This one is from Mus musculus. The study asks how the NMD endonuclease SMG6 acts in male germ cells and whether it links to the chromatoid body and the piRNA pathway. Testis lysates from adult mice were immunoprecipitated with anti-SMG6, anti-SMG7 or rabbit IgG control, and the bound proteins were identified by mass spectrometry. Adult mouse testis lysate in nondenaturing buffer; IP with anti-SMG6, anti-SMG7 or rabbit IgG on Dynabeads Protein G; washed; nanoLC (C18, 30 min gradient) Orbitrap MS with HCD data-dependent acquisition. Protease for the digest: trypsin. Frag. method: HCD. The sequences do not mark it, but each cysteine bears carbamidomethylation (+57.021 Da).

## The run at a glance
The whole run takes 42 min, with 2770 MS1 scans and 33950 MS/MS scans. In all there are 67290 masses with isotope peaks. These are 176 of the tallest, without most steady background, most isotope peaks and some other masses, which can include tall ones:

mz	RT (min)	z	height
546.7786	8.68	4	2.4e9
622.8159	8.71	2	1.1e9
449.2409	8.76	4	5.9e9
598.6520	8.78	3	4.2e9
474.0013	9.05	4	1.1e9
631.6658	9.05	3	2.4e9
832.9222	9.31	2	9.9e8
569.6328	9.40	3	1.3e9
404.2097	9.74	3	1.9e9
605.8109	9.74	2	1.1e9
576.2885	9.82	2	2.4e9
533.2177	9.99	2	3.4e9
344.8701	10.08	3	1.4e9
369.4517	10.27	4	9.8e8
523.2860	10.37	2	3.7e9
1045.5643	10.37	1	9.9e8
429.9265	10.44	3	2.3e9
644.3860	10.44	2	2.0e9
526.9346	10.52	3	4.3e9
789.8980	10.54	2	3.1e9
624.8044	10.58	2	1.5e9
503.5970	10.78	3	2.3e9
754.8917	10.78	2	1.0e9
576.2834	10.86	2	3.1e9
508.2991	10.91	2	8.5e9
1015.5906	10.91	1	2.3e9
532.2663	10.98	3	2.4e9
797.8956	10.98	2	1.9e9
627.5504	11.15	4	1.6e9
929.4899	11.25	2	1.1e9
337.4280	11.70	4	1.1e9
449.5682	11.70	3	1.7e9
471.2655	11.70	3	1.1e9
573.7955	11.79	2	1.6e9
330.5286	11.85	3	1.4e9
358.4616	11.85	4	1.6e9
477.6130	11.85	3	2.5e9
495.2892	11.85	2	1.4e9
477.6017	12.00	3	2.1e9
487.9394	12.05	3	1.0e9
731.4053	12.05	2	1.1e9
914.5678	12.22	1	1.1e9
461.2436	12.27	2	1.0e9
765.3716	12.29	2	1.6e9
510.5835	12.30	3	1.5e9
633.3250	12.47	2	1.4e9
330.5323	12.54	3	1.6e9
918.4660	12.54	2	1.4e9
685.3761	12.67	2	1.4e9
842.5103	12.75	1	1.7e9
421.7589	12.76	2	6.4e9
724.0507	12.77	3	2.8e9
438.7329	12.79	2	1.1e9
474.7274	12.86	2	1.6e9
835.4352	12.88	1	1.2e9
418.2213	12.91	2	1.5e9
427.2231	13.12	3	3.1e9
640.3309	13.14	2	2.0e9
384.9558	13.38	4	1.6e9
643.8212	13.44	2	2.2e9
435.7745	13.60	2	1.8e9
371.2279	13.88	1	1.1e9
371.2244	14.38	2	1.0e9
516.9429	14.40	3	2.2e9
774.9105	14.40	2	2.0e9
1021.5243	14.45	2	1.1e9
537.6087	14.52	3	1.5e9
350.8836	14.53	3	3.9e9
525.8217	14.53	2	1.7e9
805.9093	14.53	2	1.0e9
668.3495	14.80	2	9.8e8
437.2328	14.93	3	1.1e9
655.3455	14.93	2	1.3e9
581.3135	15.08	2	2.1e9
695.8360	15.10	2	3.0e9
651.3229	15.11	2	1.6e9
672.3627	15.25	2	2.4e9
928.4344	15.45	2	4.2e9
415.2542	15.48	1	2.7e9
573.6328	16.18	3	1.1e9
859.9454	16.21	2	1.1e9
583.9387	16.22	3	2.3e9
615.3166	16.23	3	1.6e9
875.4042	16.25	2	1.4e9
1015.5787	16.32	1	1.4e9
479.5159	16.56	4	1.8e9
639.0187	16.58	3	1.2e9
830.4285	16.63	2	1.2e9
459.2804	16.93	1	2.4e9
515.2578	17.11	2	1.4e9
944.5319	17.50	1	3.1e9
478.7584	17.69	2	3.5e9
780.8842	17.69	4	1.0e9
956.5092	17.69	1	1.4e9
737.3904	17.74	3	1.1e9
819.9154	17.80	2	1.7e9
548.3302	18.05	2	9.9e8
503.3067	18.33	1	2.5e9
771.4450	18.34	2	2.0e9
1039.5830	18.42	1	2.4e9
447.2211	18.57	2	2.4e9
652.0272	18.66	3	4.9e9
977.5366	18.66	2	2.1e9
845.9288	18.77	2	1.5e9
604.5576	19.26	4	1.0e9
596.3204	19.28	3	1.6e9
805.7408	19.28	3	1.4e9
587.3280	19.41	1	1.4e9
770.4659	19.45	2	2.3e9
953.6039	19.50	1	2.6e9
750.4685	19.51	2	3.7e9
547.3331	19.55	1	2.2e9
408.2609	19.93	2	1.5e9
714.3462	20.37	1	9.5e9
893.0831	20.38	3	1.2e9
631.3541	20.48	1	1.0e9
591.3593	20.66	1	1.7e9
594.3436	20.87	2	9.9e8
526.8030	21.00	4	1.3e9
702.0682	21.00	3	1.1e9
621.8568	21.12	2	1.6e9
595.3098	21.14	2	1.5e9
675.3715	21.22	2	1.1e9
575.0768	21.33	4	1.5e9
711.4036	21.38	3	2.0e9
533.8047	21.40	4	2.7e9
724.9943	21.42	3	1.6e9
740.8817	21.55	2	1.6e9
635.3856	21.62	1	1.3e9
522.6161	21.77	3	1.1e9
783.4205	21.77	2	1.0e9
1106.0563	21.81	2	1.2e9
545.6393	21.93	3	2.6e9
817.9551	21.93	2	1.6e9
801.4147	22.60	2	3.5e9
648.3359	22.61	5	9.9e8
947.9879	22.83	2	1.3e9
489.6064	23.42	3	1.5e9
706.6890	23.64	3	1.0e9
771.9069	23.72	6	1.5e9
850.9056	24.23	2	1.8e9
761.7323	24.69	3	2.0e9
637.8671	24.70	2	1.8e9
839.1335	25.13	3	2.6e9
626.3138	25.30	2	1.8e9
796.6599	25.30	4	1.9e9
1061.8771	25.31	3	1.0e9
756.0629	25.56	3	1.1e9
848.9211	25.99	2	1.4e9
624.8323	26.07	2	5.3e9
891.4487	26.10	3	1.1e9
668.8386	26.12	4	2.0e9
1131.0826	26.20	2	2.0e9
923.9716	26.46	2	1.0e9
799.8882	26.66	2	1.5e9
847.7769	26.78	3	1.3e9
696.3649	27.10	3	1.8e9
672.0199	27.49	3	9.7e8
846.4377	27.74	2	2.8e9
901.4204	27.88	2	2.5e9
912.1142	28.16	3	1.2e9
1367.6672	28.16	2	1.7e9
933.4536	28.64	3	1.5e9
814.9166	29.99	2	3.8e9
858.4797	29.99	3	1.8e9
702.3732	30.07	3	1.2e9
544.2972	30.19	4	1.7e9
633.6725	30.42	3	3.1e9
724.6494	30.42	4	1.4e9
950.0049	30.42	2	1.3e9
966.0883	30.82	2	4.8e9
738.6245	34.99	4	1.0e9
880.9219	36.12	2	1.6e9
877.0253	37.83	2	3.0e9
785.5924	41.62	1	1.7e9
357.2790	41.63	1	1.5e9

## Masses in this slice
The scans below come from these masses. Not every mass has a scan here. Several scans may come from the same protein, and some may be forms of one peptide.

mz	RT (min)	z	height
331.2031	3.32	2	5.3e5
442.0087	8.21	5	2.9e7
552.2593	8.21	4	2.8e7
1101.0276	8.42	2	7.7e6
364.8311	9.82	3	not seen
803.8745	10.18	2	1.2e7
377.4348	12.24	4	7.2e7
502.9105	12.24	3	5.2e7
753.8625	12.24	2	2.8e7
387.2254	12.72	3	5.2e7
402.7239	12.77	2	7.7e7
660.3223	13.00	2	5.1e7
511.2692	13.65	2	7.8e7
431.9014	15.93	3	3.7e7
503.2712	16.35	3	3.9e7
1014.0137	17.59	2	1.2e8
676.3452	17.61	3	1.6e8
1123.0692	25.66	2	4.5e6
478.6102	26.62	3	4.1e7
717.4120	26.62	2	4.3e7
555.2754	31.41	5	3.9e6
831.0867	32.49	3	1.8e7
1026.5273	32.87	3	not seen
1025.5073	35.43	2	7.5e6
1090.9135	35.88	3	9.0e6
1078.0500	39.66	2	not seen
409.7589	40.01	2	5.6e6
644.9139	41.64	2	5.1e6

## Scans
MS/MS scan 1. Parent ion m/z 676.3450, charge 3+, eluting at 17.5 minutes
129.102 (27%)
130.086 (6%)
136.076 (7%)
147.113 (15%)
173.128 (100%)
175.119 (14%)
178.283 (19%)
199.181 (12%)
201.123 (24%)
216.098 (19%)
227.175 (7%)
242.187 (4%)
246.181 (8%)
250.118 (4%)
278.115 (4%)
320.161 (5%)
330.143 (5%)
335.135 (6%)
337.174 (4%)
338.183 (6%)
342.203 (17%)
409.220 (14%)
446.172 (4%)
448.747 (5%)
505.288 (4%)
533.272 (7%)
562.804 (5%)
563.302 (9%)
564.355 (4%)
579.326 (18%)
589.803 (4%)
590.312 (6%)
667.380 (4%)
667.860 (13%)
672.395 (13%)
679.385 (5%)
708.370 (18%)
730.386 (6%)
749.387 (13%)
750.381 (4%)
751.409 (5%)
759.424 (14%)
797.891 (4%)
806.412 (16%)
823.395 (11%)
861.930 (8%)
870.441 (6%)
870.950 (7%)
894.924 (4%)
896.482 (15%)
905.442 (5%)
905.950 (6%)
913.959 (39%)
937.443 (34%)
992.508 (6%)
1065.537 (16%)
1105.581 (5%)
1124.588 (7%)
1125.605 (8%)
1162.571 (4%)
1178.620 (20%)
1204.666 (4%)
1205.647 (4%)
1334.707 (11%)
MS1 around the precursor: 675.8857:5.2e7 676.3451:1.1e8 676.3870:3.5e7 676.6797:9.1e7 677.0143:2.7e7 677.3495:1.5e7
Best candidate: SLSQNYGVLKNDEGIAYR (almost certain, 99%)
Labelled peaks:
  136.08 Imm-Y
  173.13 a2
  175.12 y1
  201.12 b2
  216.10 internal-SQ
  242.19 internal-LK
  250.12 internal-NY-CO
  278.12 internal-NY
  320.16 internal-YGV
  330.14 internal-SQN
  335.14 internal-NYG
  338.18 y2
  409.22 y3
  533.27 y9^2
  579.33 y5
  667.86 y12^2
  708.37 y6
  749.39 y13^2
  797.89 y14-NH3^2
  806.41 y14^2
  823.40 y7
  861.93 y15-NH3^2
  870.44 y15^2
  870.95 y15^2 isotope
  905.44 y16-NH3^2
  905.95 y16-NH3^2 isotope
  913.96 y16^2
  937.44 y8
  1065.54 y9
  1178.62 y10
  1334.71 y12

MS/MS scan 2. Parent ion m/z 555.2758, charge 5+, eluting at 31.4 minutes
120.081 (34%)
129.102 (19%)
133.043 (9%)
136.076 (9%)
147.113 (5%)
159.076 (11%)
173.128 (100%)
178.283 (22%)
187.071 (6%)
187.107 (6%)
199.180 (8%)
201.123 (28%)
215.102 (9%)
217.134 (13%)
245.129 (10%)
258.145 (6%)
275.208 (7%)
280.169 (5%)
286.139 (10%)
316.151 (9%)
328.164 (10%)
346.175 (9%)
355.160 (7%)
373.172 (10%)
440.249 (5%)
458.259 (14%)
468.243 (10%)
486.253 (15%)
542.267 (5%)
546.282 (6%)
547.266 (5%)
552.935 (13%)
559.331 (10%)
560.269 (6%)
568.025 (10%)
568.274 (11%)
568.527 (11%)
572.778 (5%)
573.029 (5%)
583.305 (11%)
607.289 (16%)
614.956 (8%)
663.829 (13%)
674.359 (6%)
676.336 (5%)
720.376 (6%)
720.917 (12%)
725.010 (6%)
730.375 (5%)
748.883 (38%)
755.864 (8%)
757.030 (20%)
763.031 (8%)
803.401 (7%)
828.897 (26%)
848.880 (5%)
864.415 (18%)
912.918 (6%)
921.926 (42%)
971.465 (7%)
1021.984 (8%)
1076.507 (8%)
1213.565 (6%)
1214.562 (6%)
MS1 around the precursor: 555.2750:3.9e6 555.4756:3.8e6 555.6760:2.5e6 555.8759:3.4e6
Best candidate: SLDGIPFTVDACGLIHCIEDFHKK (almost certain, 99%)
Labelled peaks:
  120.08 Imm-F
  129.10 y1-H2O
  133.04 Imm-C(cam)
  147.11 y1
  159.08 internal-DA-CO
  173.13 a2
  187.07 internal-DA
  187.11 internal-VD-CO
  201.12 b2
  215.10 internal-VD
  217.13 internal-PF-CO
  245.13 internal-PF
  275.21 y2
  280.17 y4^2
  286.14 internal-LDG
  316.15 b3
  328.16 internal-PFT-H2O
  346.18 internal-PFT
  355.16 b4-H2O
  373.17 b4
  458.26 a5
  468.24 b5-H2O
  486.25 b5
  552.94 y13^3
  559.33 y4
  560.27 internal-PFTVD
  583.31 b6
  607.29 y9^2
  614.96 y15^3
  663.83 y10^2
  674.36 y5
  720.38 y11^2
  730.38 b7
  748.88 y12^2
  763.03 y19^3
  803.40 y6
  828.90 y13^2
  864.42 y14^2
  912.92 y15-H2O^2
  921.93 y15^2
  971.47 y16^2
  1021.98 y17^2
  1076.51 y8
  1213.57 y9
  1214.56 y9 isotope

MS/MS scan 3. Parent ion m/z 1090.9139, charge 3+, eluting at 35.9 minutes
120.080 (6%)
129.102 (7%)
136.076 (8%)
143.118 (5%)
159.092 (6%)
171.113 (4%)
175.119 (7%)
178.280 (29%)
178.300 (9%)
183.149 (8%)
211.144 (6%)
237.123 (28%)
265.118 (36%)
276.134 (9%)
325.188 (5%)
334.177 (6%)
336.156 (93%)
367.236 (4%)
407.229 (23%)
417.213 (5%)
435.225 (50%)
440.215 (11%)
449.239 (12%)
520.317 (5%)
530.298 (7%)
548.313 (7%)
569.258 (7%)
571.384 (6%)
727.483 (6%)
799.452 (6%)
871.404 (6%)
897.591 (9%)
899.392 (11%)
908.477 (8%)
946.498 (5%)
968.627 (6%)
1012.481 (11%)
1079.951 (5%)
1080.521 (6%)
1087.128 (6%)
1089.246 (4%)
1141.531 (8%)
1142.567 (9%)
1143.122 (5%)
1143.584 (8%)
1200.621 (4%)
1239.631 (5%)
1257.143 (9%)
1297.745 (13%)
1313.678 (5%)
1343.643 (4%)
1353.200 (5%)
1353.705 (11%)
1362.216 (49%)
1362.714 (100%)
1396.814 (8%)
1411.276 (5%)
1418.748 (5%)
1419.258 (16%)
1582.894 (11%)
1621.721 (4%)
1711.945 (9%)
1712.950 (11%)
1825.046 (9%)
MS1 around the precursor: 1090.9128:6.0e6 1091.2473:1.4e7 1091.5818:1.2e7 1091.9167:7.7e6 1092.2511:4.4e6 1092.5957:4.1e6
Best candidate: TYAVIPLNDECGIIEWVNNTAGLRPILTK (almost certain, 99%)
Labelled peaks:
  129.10 y1-H2O
  136.08 Imm-Y
  143.12 internal-AV-CO
  159.09 Imm-W
  171.11 internal-AV
  183.15 internal-IP-CO
  211.14 internal-IP
  237.12 a2
  265.12 b2
  325.19 internal-PLN
  334.18 internal-YAV
  336.16 b3
  407.23 a4
  417.21 b4-H2O
  435.23 b4
  440.22 internal-PLND
  530.30 b5-H2O
  548.31 b5
  569.26 internal-PLNDE
  571.38 y5
  727.48 y6
  897.59 y8
  968.63 y9
  1257.14 y22^2
  1297.75 y12
  1313.68 y23^2
  1353.20 y24-H2O^2
  1353.71 y24-NH3^2
  1362.22 y24^2
  1362.71 y24^2 isotope
  1396.81 y13
  1418.75 y25^2
  1419.26 y25^2 isotope
  1582.89 y14
  1711.95 y15
  1712.95 y15 isotope
  1825.05 y16

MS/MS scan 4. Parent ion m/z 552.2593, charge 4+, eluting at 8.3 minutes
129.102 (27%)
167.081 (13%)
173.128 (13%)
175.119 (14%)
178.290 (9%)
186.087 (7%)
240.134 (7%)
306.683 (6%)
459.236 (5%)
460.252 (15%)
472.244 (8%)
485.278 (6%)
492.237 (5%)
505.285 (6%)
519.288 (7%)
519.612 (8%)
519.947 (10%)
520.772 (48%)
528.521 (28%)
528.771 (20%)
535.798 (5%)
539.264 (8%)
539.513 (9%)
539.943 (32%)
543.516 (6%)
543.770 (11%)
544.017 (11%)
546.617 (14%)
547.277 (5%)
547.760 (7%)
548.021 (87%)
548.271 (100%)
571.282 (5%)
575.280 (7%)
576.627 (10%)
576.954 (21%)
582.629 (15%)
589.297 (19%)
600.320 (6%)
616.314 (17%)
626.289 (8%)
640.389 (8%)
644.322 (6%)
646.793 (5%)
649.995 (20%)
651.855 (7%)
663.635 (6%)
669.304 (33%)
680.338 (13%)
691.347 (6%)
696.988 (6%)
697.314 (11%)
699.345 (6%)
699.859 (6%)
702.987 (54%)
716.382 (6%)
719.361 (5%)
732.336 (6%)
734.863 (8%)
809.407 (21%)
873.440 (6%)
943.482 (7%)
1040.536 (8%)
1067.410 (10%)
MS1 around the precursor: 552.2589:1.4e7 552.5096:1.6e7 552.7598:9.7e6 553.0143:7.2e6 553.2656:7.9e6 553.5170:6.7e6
Best candidate: VTEMRDHCHPPEKEGLDR (almost certain, 99%)
Labelled peaks:
  173.13 a2
  175.12 y1
  460.25 y4
  472.24 y8^2
  492.24 y12^3
  520.77 y9^2
  547.76 precursor-H2O^4
  571.28 y5-H2O
  589.30 y5
  626.29 y15^3
  702.99 y17^3
  732.34 b6
  943.48 y8
  1040.54 y9

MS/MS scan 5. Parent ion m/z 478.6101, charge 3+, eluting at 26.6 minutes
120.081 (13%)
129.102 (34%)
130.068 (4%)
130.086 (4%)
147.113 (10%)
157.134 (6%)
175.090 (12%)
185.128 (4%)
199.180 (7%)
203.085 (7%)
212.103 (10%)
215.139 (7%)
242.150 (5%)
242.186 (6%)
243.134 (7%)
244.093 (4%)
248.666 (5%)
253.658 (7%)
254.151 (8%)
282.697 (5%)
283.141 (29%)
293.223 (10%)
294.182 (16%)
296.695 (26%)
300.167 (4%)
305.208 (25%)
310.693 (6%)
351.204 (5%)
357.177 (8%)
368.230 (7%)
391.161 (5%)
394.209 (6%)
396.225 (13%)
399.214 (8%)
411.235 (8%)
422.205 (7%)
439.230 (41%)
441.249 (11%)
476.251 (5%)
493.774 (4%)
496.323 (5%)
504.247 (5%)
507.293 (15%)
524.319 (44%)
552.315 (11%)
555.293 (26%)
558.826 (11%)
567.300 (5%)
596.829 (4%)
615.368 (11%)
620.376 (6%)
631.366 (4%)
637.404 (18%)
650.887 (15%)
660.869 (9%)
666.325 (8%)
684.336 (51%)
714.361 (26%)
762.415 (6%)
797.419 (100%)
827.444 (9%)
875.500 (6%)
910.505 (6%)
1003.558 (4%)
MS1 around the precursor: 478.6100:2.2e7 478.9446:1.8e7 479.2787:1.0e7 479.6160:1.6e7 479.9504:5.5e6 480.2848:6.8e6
Best candidate: IKPNAILENFFK (almost certain, 99%)
Labelled peaks:
  120.08 Imm-F
  129.10 y1-H2O
  130.09 y1-NH3
  147.11 y1
  157.13 internal-AI-CO
  185.13 internal-AI
  212.10 internal-PN
  215.14 internal-LE-CO
  242.19 b2
  243.13 internal-LE
  244.09 internal-EN
  253.66 b5-H2O^2
  254.15 b5-NH3^2
  283.14 internal-PNA
  294.18 y2
  310.69 b6-NH3^2
  357.18 internal-LEN
  391.16 internal-ENF
  396.23 internal-PNAI
  399.21 y6^2
  411.24 internal-KPNA
  441.25 y3
  496.32 a5
  504.25 internal-LENF
  507.29 b5-NH3
  524.32 b5
  555.29 y4
  620.38 b6-NH3
  637.40 b6
  660.87 y11^2
  666.33 y5-H2O
  684.34 y5
  797.42 y6
  910.51 y7

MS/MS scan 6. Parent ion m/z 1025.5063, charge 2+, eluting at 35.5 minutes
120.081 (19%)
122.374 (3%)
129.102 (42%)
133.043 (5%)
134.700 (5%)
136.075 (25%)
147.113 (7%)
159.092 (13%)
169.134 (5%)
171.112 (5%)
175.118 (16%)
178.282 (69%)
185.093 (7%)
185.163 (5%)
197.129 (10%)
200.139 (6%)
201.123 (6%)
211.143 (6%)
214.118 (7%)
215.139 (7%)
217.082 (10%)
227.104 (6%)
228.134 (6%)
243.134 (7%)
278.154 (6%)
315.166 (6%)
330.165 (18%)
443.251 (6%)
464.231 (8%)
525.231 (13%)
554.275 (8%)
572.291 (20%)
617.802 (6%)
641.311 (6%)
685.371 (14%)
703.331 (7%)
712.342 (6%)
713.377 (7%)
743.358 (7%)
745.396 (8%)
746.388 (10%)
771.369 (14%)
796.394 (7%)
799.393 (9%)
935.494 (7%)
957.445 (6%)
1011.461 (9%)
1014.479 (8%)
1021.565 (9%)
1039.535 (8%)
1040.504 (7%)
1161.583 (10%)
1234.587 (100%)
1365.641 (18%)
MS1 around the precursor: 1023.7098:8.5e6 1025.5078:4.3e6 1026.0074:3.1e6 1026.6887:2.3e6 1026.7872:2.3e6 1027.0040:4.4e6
Best candidate: TDLLELMPPSQDFVWMK (almost certain, 99%)
Labelled peaks:
  120.08 Imm-F
  129.10 y1-H2O
  147.11 y1
  159.09 Imm-W
  217.08 b2
  278.15 y2
  330.17 b3
  443.25 b4
  464.23 y3
  525.23 internal-PPSQD
  554.28 b5-H2O
  572.29 b5
  617.80 y10^2
  685.37 b6
  1040.50 y8
  1234.59 y10
  1365.64 y11

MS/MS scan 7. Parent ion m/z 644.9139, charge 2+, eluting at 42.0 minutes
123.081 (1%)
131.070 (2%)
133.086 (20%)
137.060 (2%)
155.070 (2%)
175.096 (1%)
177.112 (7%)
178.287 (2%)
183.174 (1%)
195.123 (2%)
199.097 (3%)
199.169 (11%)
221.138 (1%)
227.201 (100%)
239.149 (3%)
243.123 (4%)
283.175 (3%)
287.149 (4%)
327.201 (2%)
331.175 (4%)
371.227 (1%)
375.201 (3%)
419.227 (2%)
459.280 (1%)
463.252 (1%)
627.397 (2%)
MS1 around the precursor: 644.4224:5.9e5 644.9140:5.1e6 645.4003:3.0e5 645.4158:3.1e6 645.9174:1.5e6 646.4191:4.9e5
Best candidate: no peptide assigned

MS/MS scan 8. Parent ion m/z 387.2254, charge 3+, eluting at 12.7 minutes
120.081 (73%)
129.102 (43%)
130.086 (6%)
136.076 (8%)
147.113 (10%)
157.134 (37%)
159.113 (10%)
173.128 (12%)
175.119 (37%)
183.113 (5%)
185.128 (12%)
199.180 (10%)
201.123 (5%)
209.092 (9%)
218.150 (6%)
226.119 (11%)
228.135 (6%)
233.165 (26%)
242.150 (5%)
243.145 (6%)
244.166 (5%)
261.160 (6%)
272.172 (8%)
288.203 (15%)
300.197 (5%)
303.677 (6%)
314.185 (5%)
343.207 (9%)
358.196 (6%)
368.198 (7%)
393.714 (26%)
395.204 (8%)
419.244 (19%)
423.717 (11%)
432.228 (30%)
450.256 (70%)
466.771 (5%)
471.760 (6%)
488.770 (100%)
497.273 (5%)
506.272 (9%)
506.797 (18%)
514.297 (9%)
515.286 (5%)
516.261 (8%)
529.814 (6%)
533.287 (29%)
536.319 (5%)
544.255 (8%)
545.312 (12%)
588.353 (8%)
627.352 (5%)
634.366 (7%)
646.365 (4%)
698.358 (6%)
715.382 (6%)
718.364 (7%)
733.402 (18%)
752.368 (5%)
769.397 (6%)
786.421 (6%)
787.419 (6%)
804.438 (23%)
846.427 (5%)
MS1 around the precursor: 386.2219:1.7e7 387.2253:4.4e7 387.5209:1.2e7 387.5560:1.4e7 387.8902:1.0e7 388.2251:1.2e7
Best candidate: LNKASINMLR (almost certain, 99%)
Labelled peaks:
  175.12 y1
  228.14 b2
  288.20 y2
  314.19 internal-NKA
  358.20 y6-H2O^2
  393.71 y7-H2O^2
  419.24 y3
  466.77 y8^2
  497.27 b5-NH3
  514.30 b5
  516.26 y4-NH3
  533.29 y4
  646.37 y5
  733.40 y6
  787.42 y7-NH3
  804.44 y7

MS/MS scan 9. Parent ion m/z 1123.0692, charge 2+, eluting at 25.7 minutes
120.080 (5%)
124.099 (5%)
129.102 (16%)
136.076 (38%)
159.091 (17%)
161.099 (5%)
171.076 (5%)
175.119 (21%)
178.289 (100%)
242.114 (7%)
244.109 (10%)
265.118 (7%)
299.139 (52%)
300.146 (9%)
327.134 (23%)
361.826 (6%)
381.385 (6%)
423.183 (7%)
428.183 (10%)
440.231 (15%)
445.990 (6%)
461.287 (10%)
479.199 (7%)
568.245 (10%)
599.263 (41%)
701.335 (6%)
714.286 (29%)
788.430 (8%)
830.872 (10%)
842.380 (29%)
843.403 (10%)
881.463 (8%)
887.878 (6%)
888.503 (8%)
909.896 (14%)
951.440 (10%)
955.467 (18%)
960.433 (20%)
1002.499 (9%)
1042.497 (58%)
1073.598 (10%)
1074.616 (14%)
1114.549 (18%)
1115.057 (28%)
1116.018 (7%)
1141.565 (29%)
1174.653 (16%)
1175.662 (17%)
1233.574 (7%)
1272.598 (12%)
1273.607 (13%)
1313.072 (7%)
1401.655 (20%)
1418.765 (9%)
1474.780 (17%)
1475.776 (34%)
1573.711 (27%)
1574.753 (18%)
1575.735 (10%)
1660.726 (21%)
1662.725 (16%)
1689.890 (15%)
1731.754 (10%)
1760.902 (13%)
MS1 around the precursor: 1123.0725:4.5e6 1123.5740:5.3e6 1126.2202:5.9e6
Best candidate: not identified

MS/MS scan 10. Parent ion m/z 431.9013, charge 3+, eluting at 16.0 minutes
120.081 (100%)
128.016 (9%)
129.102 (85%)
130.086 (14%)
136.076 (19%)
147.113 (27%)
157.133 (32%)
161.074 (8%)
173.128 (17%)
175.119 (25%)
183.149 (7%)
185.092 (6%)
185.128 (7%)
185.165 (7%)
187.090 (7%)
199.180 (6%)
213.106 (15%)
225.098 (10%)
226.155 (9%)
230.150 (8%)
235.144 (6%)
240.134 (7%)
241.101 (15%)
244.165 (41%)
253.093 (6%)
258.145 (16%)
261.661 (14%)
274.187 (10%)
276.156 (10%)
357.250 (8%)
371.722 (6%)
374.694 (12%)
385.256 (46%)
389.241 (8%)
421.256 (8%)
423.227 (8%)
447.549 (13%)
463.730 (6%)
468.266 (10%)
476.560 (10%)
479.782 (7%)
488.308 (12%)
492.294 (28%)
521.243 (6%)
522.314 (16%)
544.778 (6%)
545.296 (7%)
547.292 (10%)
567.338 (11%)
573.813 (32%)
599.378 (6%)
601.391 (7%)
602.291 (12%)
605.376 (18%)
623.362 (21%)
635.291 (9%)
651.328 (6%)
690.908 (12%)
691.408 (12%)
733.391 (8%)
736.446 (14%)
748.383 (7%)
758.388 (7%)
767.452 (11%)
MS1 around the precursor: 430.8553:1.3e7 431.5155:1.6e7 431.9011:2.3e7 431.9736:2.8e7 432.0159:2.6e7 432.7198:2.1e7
Best candidate: FGMNDKIVIEK (almost certain, 99%)
Labelled peaks:
  120.08 Imm-F
  129.10 y1-H2O
  130.09 y1-NH3
  147.11 y1
  258.15 y2-H2O
  276.16 y2
  389.24 y3
  479.78 y8^2
  488.31 y4
  573.81 y10^2
  601.39 y5

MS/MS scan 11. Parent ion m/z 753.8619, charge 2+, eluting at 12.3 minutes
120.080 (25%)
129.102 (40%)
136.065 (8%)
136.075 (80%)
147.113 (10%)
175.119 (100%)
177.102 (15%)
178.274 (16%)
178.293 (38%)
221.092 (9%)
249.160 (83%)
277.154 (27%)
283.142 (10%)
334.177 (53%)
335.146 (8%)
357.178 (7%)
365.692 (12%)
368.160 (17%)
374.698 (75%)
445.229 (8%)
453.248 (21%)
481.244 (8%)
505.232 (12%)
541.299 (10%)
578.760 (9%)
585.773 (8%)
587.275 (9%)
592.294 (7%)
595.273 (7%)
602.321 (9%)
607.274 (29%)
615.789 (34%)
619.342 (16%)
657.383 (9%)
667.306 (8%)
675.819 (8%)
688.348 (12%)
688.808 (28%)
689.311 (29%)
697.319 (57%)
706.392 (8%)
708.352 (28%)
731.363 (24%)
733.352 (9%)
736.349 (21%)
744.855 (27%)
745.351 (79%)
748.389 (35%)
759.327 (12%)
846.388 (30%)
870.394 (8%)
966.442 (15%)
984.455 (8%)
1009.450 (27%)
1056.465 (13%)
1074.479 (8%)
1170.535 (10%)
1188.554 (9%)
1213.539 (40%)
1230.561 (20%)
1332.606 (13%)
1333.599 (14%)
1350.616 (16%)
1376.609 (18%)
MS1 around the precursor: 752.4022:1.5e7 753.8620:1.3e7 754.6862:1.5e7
Best candidate: IYGFYDECKRR (almost certain, 99%)
Labelled peaks:
  120.08 Imm-F
  136.08 Imm-Y
  175.12 y1
  221.09 internal-YG
  249.16 a2
  277.15 b2
  334.18 b3
  365.69 y5-H2O^2
  368.16 internal-YGF
  374.70 y5^2
  453.25 a4
  481.24 b4
  505.23 y7-NH3^2
  578.76 y8-NH3^2
  587.28 y8^2
  602.32 y4-NH3
  607.27 y9-NH3^2
  615.79 y9^2
  619.34 y4
  688.81 y10-NH3^2
  689.31 y10-NH3^2 isotope
  697.32 y10^2
  731.36 y5-NH3
  744.86 precursor-H2O^2
  745.35 precursor-NH3^2
  748.39 y5
  759.33 b6
  846.39 y6-NH3
  1009.45 y7-NH3
  1213.54 y9-NH3
  1230.56 y9
  1332.61 b10
  1333.60 b10 isotope
  1376.61 y10-NH3

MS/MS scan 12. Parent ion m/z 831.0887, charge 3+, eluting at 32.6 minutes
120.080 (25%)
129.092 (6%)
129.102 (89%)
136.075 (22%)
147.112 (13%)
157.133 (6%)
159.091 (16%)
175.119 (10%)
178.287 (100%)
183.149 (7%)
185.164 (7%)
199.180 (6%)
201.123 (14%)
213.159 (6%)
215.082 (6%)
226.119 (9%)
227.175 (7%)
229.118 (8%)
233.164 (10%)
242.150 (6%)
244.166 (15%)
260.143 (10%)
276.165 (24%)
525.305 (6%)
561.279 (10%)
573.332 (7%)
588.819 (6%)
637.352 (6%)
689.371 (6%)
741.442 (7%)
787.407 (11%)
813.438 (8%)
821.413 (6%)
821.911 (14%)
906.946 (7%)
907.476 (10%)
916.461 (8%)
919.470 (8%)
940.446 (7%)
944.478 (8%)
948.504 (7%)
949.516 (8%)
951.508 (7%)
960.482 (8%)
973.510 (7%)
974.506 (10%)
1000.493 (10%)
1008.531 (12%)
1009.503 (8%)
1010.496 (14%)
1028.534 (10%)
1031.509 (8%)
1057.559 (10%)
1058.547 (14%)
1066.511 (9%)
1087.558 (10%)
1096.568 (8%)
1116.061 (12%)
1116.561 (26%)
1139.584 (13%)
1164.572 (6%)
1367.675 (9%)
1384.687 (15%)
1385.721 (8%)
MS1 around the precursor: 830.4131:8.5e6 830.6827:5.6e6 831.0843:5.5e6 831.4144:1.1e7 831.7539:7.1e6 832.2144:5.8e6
Best candidate: MKGFDVFNALDLMENKTFLEK via the M+1 peak (highly likely, 90%)
Labelled peaks:
  120.08 Imm-F
  129.10 y1-H2O
  147.11 y1
  260.14 b2
  561.28 y9-H2O^2
  637.35 y5
  906.95 y15^2
  1008.53 y8
  1010.50 b9
  1087.56 y18^2
  1116.06 y19^2
  1116.56 y19^2 isotope
  1139.58 y9
  1367.68 y11

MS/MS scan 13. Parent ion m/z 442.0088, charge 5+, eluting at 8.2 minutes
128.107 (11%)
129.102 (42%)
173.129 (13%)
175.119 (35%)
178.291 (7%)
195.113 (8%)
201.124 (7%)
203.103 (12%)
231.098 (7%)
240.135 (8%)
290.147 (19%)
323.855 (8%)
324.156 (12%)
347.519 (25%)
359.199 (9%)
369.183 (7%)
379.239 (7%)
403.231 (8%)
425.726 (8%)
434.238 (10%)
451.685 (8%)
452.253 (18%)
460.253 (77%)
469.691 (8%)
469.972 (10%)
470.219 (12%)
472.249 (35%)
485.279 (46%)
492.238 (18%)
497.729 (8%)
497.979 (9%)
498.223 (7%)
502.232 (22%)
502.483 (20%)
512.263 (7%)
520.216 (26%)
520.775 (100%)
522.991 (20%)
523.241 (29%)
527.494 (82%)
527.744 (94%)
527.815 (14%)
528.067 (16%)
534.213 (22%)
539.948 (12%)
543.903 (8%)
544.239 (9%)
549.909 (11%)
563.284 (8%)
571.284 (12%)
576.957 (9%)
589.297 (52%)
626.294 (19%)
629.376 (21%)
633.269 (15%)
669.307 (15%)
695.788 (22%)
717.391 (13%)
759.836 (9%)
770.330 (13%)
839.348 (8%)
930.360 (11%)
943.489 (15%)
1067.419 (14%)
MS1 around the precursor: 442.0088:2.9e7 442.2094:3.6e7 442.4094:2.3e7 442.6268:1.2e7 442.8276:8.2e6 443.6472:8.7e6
Same neutral mass as scan 4, at another charge and at about the same time. The peaks in common include that scan's y1, y4, y5, y8, y8^2, y9^2, y12^3 and y15^3.
Best candidate: VTEMRDHCHPPEKEGLDR (almost certain, 99%)
Labelled peaks:
  173.13 a2
  175.12 y1
  201.12 b2
  290.15 y2
  324.16 internal-PPE
  347.52 y9^3
  359.20 y6^2
  403.23 y3
  452.25 internal-PPEK
  460.25 y4
  472.25 y8^2
  492.24 y12^3
  512.26 y9-NH3^2
  520.78 y9^2
  571.28 y5-H2O
  589.30 y5
  626.29 y15^3
  717.39 y6
  943.49 y8

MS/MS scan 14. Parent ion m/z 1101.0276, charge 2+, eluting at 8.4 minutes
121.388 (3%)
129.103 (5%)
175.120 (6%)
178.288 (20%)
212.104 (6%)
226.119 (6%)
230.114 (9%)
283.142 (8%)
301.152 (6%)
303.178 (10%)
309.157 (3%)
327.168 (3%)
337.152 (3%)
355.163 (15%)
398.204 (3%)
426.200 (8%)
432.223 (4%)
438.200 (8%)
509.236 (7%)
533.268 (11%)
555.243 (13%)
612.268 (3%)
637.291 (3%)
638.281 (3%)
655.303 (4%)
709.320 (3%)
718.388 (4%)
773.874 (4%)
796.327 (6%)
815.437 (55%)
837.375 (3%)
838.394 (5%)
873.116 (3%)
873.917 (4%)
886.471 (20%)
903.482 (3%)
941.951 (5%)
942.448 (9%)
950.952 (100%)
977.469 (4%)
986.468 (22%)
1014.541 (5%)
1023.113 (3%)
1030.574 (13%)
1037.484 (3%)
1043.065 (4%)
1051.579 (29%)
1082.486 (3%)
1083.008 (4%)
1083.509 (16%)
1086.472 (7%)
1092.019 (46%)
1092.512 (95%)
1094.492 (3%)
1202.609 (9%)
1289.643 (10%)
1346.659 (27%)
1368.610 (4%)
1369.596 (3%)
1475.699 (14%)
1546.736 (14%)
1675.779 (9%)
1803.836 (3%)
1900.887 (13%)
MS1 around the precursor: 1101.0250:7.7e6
Best candidate: QTAPGAEAEGSTSQAPGKTEGAR (almost certain, 99%)
Labelled peaks:
  175.12 y1
  212.10 b2-H2O
  226.12 internal-APG
  230.11 b2
  283.14 b3-H2O
  301.15 b3
  303.18 y3
  327.17 internal-TAPG
  355.16 internal-PGAE
  398.20 b4
  426.20 internal-PGAEA
  432.22 y4
  438.20 b5-NH3
  509.24 b6-NH3
  533.27 y5
  555.24 internal-PGAEAE
  637.29 b7-H2O
  638.28 b7-NH3
  655.30 b7
  709.32 b8-NH3
  718.39 y7
  773.87 y16^2
  815.44 y8
  837.38 b9-H2O
  838.39 y17^2
  873.92 y18^2
  886.47 y9
  941.95 y20-H2O^2
  942.45 y20-NH3^2
  950.95 y20^2
  977.47 y21-H2O^2
  986.47 y21^2
  1014.54 y10
  1082.49 b12-H2O
  1092.02 precursor-H2O^2
  1092.51 precursor-NH3^2
  1202.61 y12
  1289.64 y13
  1346.66 y14
  1368.61 b15-H2O
  1369.60 b15-NH3
  1475.70 y15
  1546.74 y16
  1675.78 y17
  1803.84 y19
  1900.89 y20

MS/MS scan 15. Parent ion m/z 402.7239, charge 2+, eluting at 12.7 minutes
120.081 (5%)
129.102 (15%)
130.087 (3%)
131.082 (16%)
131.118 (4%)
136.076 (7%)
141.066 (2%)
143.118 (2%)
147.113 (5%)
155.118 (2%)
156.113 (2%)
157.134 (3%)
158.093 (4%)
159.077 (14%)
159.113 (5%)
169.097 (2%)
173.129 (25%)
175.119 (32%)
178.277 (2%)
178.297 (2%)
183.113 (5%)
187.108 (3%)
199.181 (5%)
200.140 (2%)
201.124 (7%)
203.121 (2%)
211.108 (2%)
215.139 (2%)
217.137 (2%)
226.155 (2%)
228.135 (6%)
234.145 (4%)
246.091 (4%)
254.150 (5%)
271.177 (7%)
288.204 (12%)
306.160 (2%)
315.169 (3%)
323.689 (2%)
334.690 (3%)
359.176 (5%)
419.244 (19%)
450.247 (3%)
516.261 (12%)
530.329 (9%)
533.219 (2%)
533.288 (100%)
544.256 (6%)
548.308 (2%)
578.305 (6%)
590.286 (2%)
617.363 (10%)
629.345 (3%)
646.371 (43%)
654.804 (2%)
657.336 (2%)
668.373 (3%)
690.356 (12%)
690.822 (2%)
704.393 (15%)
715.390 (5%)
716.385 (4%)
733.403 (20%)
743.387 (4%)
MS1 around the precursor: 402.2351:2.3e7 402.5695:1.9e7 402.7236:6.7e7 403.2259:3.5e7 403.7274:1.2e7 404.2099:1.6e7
Against scan 8, this peptide measures about 355.22 Da lighter. Recurring here: that scan's y1, y2, y3, y4, y5 and y6. Shifted by that mass: that scan's b5 to 159.08 (b2 here).
Best candidate: ASINMLR (almost certain, 99%)
Labelled peaks:
  131.08 a2
  141.07 b2-H2O
  158.09 y1-NH3
  159.08 b2
  173.13 internal-SI-CO
  175.12 y1
  183.11 internal-SI-H2O
  200.14 internal-IN-CO
  201.12 internal-SI
  228.14 internal-IN
  246.09 internal-NM
  254.15 b3-H2O
  271.18 y2-NH3
  288.20 y2
  315.17 internal-SIN
  323.69 y5^2
  359.18 internal-INM
  419.24 y3
  516.26 y4-NH3
  533.29 y4
  629.35 y5-NH3
  646.37 y5
  715.39 y6-H2O
  733.40 y6

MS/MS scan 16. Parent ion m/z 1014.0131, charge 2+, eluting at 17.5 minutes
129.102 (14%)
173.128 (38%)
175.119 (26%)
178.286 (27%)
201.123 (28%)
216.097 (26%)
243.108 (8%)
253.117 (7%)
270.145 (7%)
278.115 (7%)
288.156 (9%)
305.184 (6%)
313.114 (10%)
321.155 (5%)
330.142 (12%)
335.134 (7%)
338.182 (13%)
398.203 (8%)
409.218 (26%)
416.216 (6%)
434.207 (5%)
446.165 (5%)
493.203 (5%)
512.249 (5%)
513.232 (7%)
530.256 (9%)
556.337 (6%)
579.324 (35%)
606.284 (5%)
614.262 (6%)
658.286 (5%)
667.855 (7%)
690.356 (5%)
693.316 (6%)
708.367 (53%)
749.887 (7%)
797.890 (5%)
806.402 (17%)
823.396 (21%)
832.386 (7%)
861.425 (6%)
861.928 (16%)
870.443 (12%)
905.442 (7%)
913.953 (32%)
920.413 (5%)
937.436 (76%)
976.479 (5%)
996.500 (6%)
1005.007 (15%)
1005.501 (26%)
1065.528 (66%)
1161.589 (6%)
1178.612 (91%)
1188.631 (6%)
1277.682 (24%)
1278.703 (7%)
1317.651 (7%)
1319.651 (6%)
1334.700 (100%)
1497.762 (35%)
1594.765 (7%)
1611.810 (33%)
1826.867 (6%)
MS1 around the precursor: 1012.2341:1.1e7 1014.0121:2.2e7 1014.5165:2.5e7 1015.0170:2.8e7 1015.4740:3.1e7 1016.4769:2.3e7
The same neutral mass as scan 1, at another charge and at about the same time. Recurring here: that scan's y8, y9, y10, y12, y12^2, y14^2, y15^2 and y16^2.
Best candidate: SLSQNYGVLKNDEGIAYR (almost certain, 99%)
Labelled peaks:
  173.13 a2
  175.12 y1
  201.12 b2
  216.10 internal-SQ
  243.11 internal-QN
  270.15 b3-H2O
  278.12 internal-NY
  288.16 b3
  321.16 y2-NH3
  330.14 internal-SQN
  335.13 internal-NYG
  338.18 y2
  398.20 b4-H2O
  409.22 y3
  416.22 b4
  493.20 internal-SQNY
  512.25 b5-H2O
  513.23 b5-NH3
  530.26 b5
  579.32 y5
  667.86 y12^2
  690.36 y6-H2O
  693.32 b6
  708.37 y6
  797.89 y14-NH3^2
  806.40 y14^2
  823.40 y7
  832.39 b8-NH3
  861.43 y15-H2O^2
  861.93 y15-NH3^2
  870.44 y15^2
  905.44 y16-NH3^2
  913.95 y16^2
  920.41 y8-NH3
  937.44 y8
  1005.01 precursor-H2O^2
  1005.50 precursor-NH3^2
  1065.53 y9
  1161.59 y10-NH3
  1178.61 y10
  1277.68 y11
  1319.65 b12
  1334.70 y12
  1497.76 y13
  1611.81 y14

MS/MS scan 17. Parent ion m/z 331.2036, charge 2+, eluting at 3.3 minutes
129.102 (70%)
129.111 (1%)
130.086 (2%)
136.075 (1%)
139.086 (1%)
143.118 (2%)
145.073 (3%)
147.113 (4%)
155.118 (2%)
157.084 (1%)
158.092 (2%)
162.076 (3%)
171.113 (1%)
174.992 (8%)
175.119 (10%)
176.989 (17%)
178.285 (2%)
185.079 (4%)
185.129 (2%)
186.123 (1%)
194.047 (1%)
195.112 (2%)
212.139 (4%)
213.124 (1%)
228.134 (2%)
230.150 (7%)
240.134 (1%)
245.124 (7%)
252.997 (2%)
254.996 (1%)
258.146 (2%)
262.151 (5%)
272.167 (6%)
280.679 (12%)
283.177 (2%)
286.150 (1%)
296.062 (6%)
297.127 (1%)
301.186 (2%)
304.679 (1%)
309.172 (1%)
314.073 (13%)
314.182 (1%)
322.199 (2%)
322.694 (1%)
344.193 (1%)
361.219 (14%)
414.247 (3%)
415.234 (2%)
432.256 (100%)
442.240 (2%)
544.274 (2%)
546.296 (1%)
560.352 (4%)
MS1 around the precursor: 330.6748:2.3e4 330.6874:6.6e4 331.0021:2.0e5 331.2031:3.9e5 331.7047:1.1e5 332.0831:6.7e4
Best candidate: unassigned

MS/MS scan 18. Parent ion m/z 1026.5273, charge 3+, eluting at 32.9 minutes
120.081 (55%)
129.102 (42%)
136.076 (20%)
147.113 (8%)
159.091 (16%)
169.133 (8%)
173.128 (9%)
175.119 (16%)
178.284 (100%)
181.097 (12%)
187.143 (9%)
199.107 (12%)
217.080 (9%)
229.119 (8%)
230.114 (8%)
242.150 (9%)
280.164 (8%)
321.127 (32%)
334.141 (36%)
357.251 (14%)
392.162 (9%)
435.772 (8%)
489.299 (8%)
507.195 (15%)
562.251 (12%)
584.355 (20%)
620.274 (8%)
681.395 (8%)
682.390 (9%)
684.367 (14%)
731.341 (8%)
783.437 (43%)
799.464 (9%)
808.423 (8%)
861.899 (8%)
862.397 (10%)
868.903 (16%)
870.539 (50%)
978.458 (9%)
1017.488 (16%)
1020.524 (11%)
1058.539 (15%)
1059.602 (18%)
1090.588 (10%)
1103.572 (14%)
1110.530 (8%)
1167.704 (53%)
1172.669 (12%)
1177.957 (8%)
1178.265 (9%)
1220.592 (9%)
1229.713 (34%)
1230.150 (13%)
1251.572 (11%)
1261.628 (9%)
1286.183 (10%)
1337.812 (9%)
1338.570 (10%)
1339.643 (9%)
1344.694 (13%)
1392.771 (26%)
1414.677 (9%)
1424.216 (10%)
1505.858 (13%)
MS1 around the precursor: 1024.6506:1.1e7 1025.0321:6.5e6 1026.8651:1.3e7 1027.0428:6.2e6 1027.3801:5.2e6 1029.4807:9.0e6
Best candidate: [+42.0106]-MFADLDYDIEEDKLGIPTVPGKVTLQK (highly likely, 90%)
Labelled peaks:
  120.08 Imm-F
  129.10 y1-H2O
  136.08 Imm-Y
  147.11 y1
  321.13 b2
  334.14 internal-FAD
  392.16 b3
  435.77 y8^2
  489.30 y4
  507.20 b4
  584.36 y11^2
  620.27 b5
  870.54 y8
  1020.52 precursor-H2O^3
  1167.70 y11
  1286.18 y23^2
  1337.81 y13
Probable second peptide in the scan: MGGSSGALYGLFLTAAAQPLK [z=2] - y3 357.25, y8 799.46, y12 1229.71, y14 1505.86

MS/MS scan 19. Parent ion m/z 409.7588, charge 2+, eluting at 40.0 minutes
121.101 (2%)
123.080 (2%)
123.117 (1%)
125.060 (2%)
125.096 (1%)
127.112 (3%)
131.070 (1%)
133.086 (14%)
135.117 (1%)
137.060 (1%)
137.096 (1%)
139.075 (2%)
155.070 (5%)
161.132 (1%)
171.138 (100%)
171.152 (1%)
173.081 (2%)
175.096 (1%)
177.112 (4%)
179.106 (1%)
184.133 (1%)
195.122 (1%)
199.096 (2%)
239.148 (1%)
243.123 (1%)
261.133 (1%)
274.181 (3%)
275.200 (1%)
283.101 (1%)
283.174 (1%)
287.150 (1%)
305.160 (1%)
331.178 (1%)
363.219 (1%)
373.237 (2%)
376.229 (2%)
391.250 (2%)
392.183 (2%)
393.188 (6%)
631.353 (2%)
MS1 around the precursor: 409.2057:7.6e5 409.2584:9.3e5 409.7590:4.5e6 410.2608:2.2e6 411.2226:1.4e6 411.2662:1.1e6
Best candidate: no reliable match

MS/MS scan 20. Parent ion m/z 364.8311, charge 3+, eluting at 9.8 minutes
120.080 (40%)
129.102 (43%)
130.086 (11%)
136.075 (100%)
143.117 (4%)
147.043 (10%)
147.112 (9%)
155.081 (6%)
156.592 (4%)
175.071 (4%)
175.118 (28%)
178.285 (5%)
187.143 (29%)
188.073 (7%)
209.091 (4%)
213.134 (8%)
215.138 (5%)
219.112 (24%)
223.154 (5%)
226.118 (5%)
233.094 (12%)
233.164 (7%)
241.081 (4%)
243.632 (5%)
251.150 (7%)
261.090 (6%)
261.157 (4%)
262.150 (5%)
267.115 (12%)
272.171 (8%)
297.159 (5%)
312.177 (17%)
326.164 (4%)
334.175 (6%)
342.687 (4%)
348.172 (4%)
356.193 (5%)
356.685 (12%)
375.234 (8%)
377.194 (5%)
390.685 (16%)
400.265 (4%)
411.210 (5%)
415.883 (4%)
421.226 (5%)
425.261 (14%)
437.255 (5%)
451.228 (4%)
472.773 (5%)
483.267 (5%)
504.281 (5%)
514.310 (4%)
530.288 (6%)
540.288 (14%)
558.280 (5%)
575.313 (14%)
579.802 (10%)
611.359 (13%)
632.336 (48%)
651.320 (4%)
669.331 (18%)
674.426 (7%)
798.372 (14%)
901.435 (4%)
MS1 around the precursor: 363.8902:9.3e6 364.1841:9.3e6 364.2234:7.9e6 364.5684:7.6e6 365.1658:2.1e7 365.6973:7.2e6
Best candidate: YMEEDLHR (almost certain, 99%)
Labelled peaks:
  136.08 Imm-Y
  156.59 y2^2
  175.12 y1
  213.13 y3^2
  267.12 a2
  312.18 y2
  326.16 y5-H2O^2
  390.69 y6-H2O^2
  425.26 y3
  540.29 y4
  651.32 y5-H2O
  669.33 y5
  798.37 y6

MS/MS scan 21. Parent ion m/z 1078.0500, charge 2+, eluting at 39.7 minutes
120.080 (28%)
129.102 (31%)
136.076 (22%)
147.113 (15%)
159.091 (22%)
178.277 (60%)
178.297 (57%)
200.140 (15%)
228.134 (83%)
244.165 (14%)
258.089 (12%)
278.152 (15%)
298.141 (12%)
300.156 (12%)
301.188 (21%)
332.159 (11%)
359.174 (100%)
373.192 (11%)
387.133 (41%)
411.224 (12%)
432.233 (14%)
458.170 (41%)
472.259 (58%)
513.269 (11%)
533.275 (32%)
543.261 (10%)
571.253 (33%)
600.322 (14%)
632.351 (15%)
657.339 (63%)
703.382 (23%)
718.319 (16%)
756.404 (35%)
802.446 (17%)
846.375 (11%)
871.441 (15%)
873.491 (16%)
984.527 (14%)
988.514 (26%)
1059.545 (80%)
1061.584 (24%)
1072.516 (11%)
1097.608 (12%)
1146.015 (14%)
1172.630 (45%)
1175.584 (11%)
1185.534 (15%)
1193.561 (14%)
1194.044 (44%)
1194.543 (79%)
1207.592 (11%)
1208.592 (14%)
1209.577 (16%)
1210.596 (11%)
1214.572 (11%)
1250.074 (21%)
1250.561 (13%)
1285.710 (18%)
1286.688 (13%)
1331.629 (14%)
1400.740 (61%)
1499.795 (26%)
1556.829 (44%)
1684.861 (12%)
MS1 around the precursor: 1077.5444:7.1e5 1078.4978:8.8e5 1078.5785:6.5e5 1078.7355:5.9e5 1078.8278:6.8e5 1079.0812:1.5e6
Best candidate: VEITVSCRNLLDKDMFSK (highly likely, 90%)
Labelled peaks:
  120.08 Imm-F
  129.10 y1-H2O
  147.11 y1
  756.40 b13-NH3^2
  1059.55 b9
  1172.63 b10
  1210.60 y10
  1285.71 b11
  1400.74 b12

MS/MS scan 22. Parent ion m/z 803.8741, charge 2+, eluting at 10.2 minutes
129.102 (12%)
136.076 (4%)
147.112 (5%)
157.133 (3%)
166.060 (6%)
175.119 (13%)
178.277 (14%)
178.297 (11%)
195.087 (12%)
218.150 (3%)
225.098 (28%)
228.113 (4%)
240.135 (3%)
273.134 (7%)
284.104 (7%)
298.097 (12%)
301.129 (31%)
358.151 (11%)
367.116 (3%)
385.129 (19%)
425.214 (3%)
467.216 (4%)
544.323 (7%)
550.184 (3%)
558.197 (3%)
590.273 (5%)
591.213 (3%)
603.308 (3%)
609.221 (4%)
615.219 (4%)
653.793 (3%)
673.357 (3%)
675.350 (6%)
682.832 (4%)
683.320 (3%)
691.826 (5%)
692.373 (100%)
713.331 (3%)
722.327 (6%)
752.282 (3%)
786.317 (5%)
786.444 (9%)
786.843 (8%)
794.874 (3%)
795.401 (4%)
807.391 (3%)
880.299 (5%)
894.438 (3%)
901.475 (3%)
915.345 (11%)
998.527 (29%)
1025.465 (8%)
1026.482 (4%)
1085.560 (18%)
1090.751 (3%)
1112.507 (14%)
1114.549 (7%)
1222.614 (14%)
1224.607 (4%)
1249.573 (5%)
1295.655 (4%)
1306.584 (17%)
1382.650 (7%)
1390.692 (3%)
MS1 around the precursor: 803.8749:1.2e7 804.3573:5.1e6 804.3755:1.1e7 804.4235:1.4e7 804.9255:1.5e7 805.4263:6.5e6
Best candidate: SHCHSPDIEGLQAR (almost certain, 99%)
Labelled peaks:
  175.12 y1
  225.10 b2
  367.12 b3-H2O
  385.13 b3
  544.32 y5
  591.21 b5-H2O
  609.22 b5
  673.36 y6
  682.83 y12-H2O^2
  683.32 y12-NH3^2
  691.83 y12^2
  786.44 y7
  794.87 precursor-H2O^2
  901.48 y8
  998.53 y9
  1085.56 y10
  1222.61 y11
  1382.65 y12
Probable second peptide in the scan: YHGHSMSDPGISYR [z=2] - b2 301.13, b3 358.15, y3 425.21, y6 692.37, y8 894.44, b8 915.35, y10 1112.51, y12 1306.58

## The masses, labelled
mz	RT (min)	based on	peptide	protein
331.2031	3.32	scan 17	unknown	-
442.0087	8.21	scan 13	VTEMRDHCHPPEKEGLDR	Flywch1
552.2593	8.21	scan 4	VTEMRDHCHPPEKEGLDR	Flywch1
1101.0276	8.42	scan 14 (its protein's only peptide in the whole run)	QTAPGAEAEGSTSQAPGKTEGAR	Txlna (rests on one peptide)
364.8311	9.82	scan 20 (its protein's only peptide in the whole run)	YMEEDLHR	Golga5 (rests on one peptide)
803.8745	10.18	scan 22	SHCHSPDIEGLQAR	Flywch1
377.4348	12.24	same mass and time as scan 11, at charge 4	IYGFYDECKRR	Ppp1cb (or a close relative)
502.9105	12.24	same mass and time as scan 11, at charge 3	IYGFYDECKRR	Ppp1cb (or a close relative)
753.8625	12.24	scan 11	IYGFYDECKRR	Ppp1cb (or a close relative)
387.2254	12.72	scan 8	LNKASINMLR	Rpl7
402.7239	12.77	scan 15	ASINMLR	Rpl7
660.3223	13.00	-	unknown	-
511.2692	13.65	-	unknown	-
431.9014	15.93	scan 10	FGMNDKIVIEK	Ap2m1
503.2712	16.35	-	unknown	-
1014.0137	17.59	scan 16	SLSQNYGVLKNDEGIAYR	Prdx2
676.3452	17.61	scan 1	SLSQNYGVLKNDEGIAYR	Prdx2
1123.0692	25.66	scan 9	unknown	-
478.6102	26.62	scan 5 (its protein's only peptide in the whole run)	IKPNAILENFFK	Cers3 (rests on one peptide)
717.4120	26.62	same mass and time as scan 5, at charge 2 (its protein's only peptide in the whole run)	IKPNAILENFFK	Cers3 (rests on one peptide)
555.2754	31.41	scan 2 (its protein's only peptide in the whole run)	SLDGIPFTVDACGLIHCIEDFHKK	Lpp (rests on one peptide)
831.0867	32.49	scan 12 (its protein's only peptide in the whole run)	MKGFDVFNALDLMENKTFLEK via the M+1 peak	Nmt1 (rests on one peptide)
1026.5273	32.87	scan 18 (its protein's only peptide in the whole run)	[+42.0106]-MFADLDYDIEEDKLGIPTVPGKVTLQK	Pick1 (rests on one peptide)
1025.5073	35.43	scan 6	TDLLELMPPSQDFVWMK	Haus4
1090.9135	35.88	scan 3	TYAVIPLNDECGIIEWVNNTAGLRPILTK	Atr
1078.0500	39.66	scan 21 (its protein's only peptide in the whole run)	VEITVSCRNLLDKDMFSK	Cpne5 (rests on one peptide)
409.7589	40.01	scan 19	unknown	-
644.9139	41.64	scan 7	unknown	-

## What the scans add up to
- Scans 4, 13 and 22: 2 peptides of FLYWCH-type zinc finger-containing protein 1 (Flywch1, Q8CI03). These scans cover residues 142-159 and 290-303 of its 673 residues.
- Scans 8 and 15: 2 peptides of Large ribosomal subunit protein uL30 (Rpl7, P14148). These scans cover residues 147-156 of its 270 residues.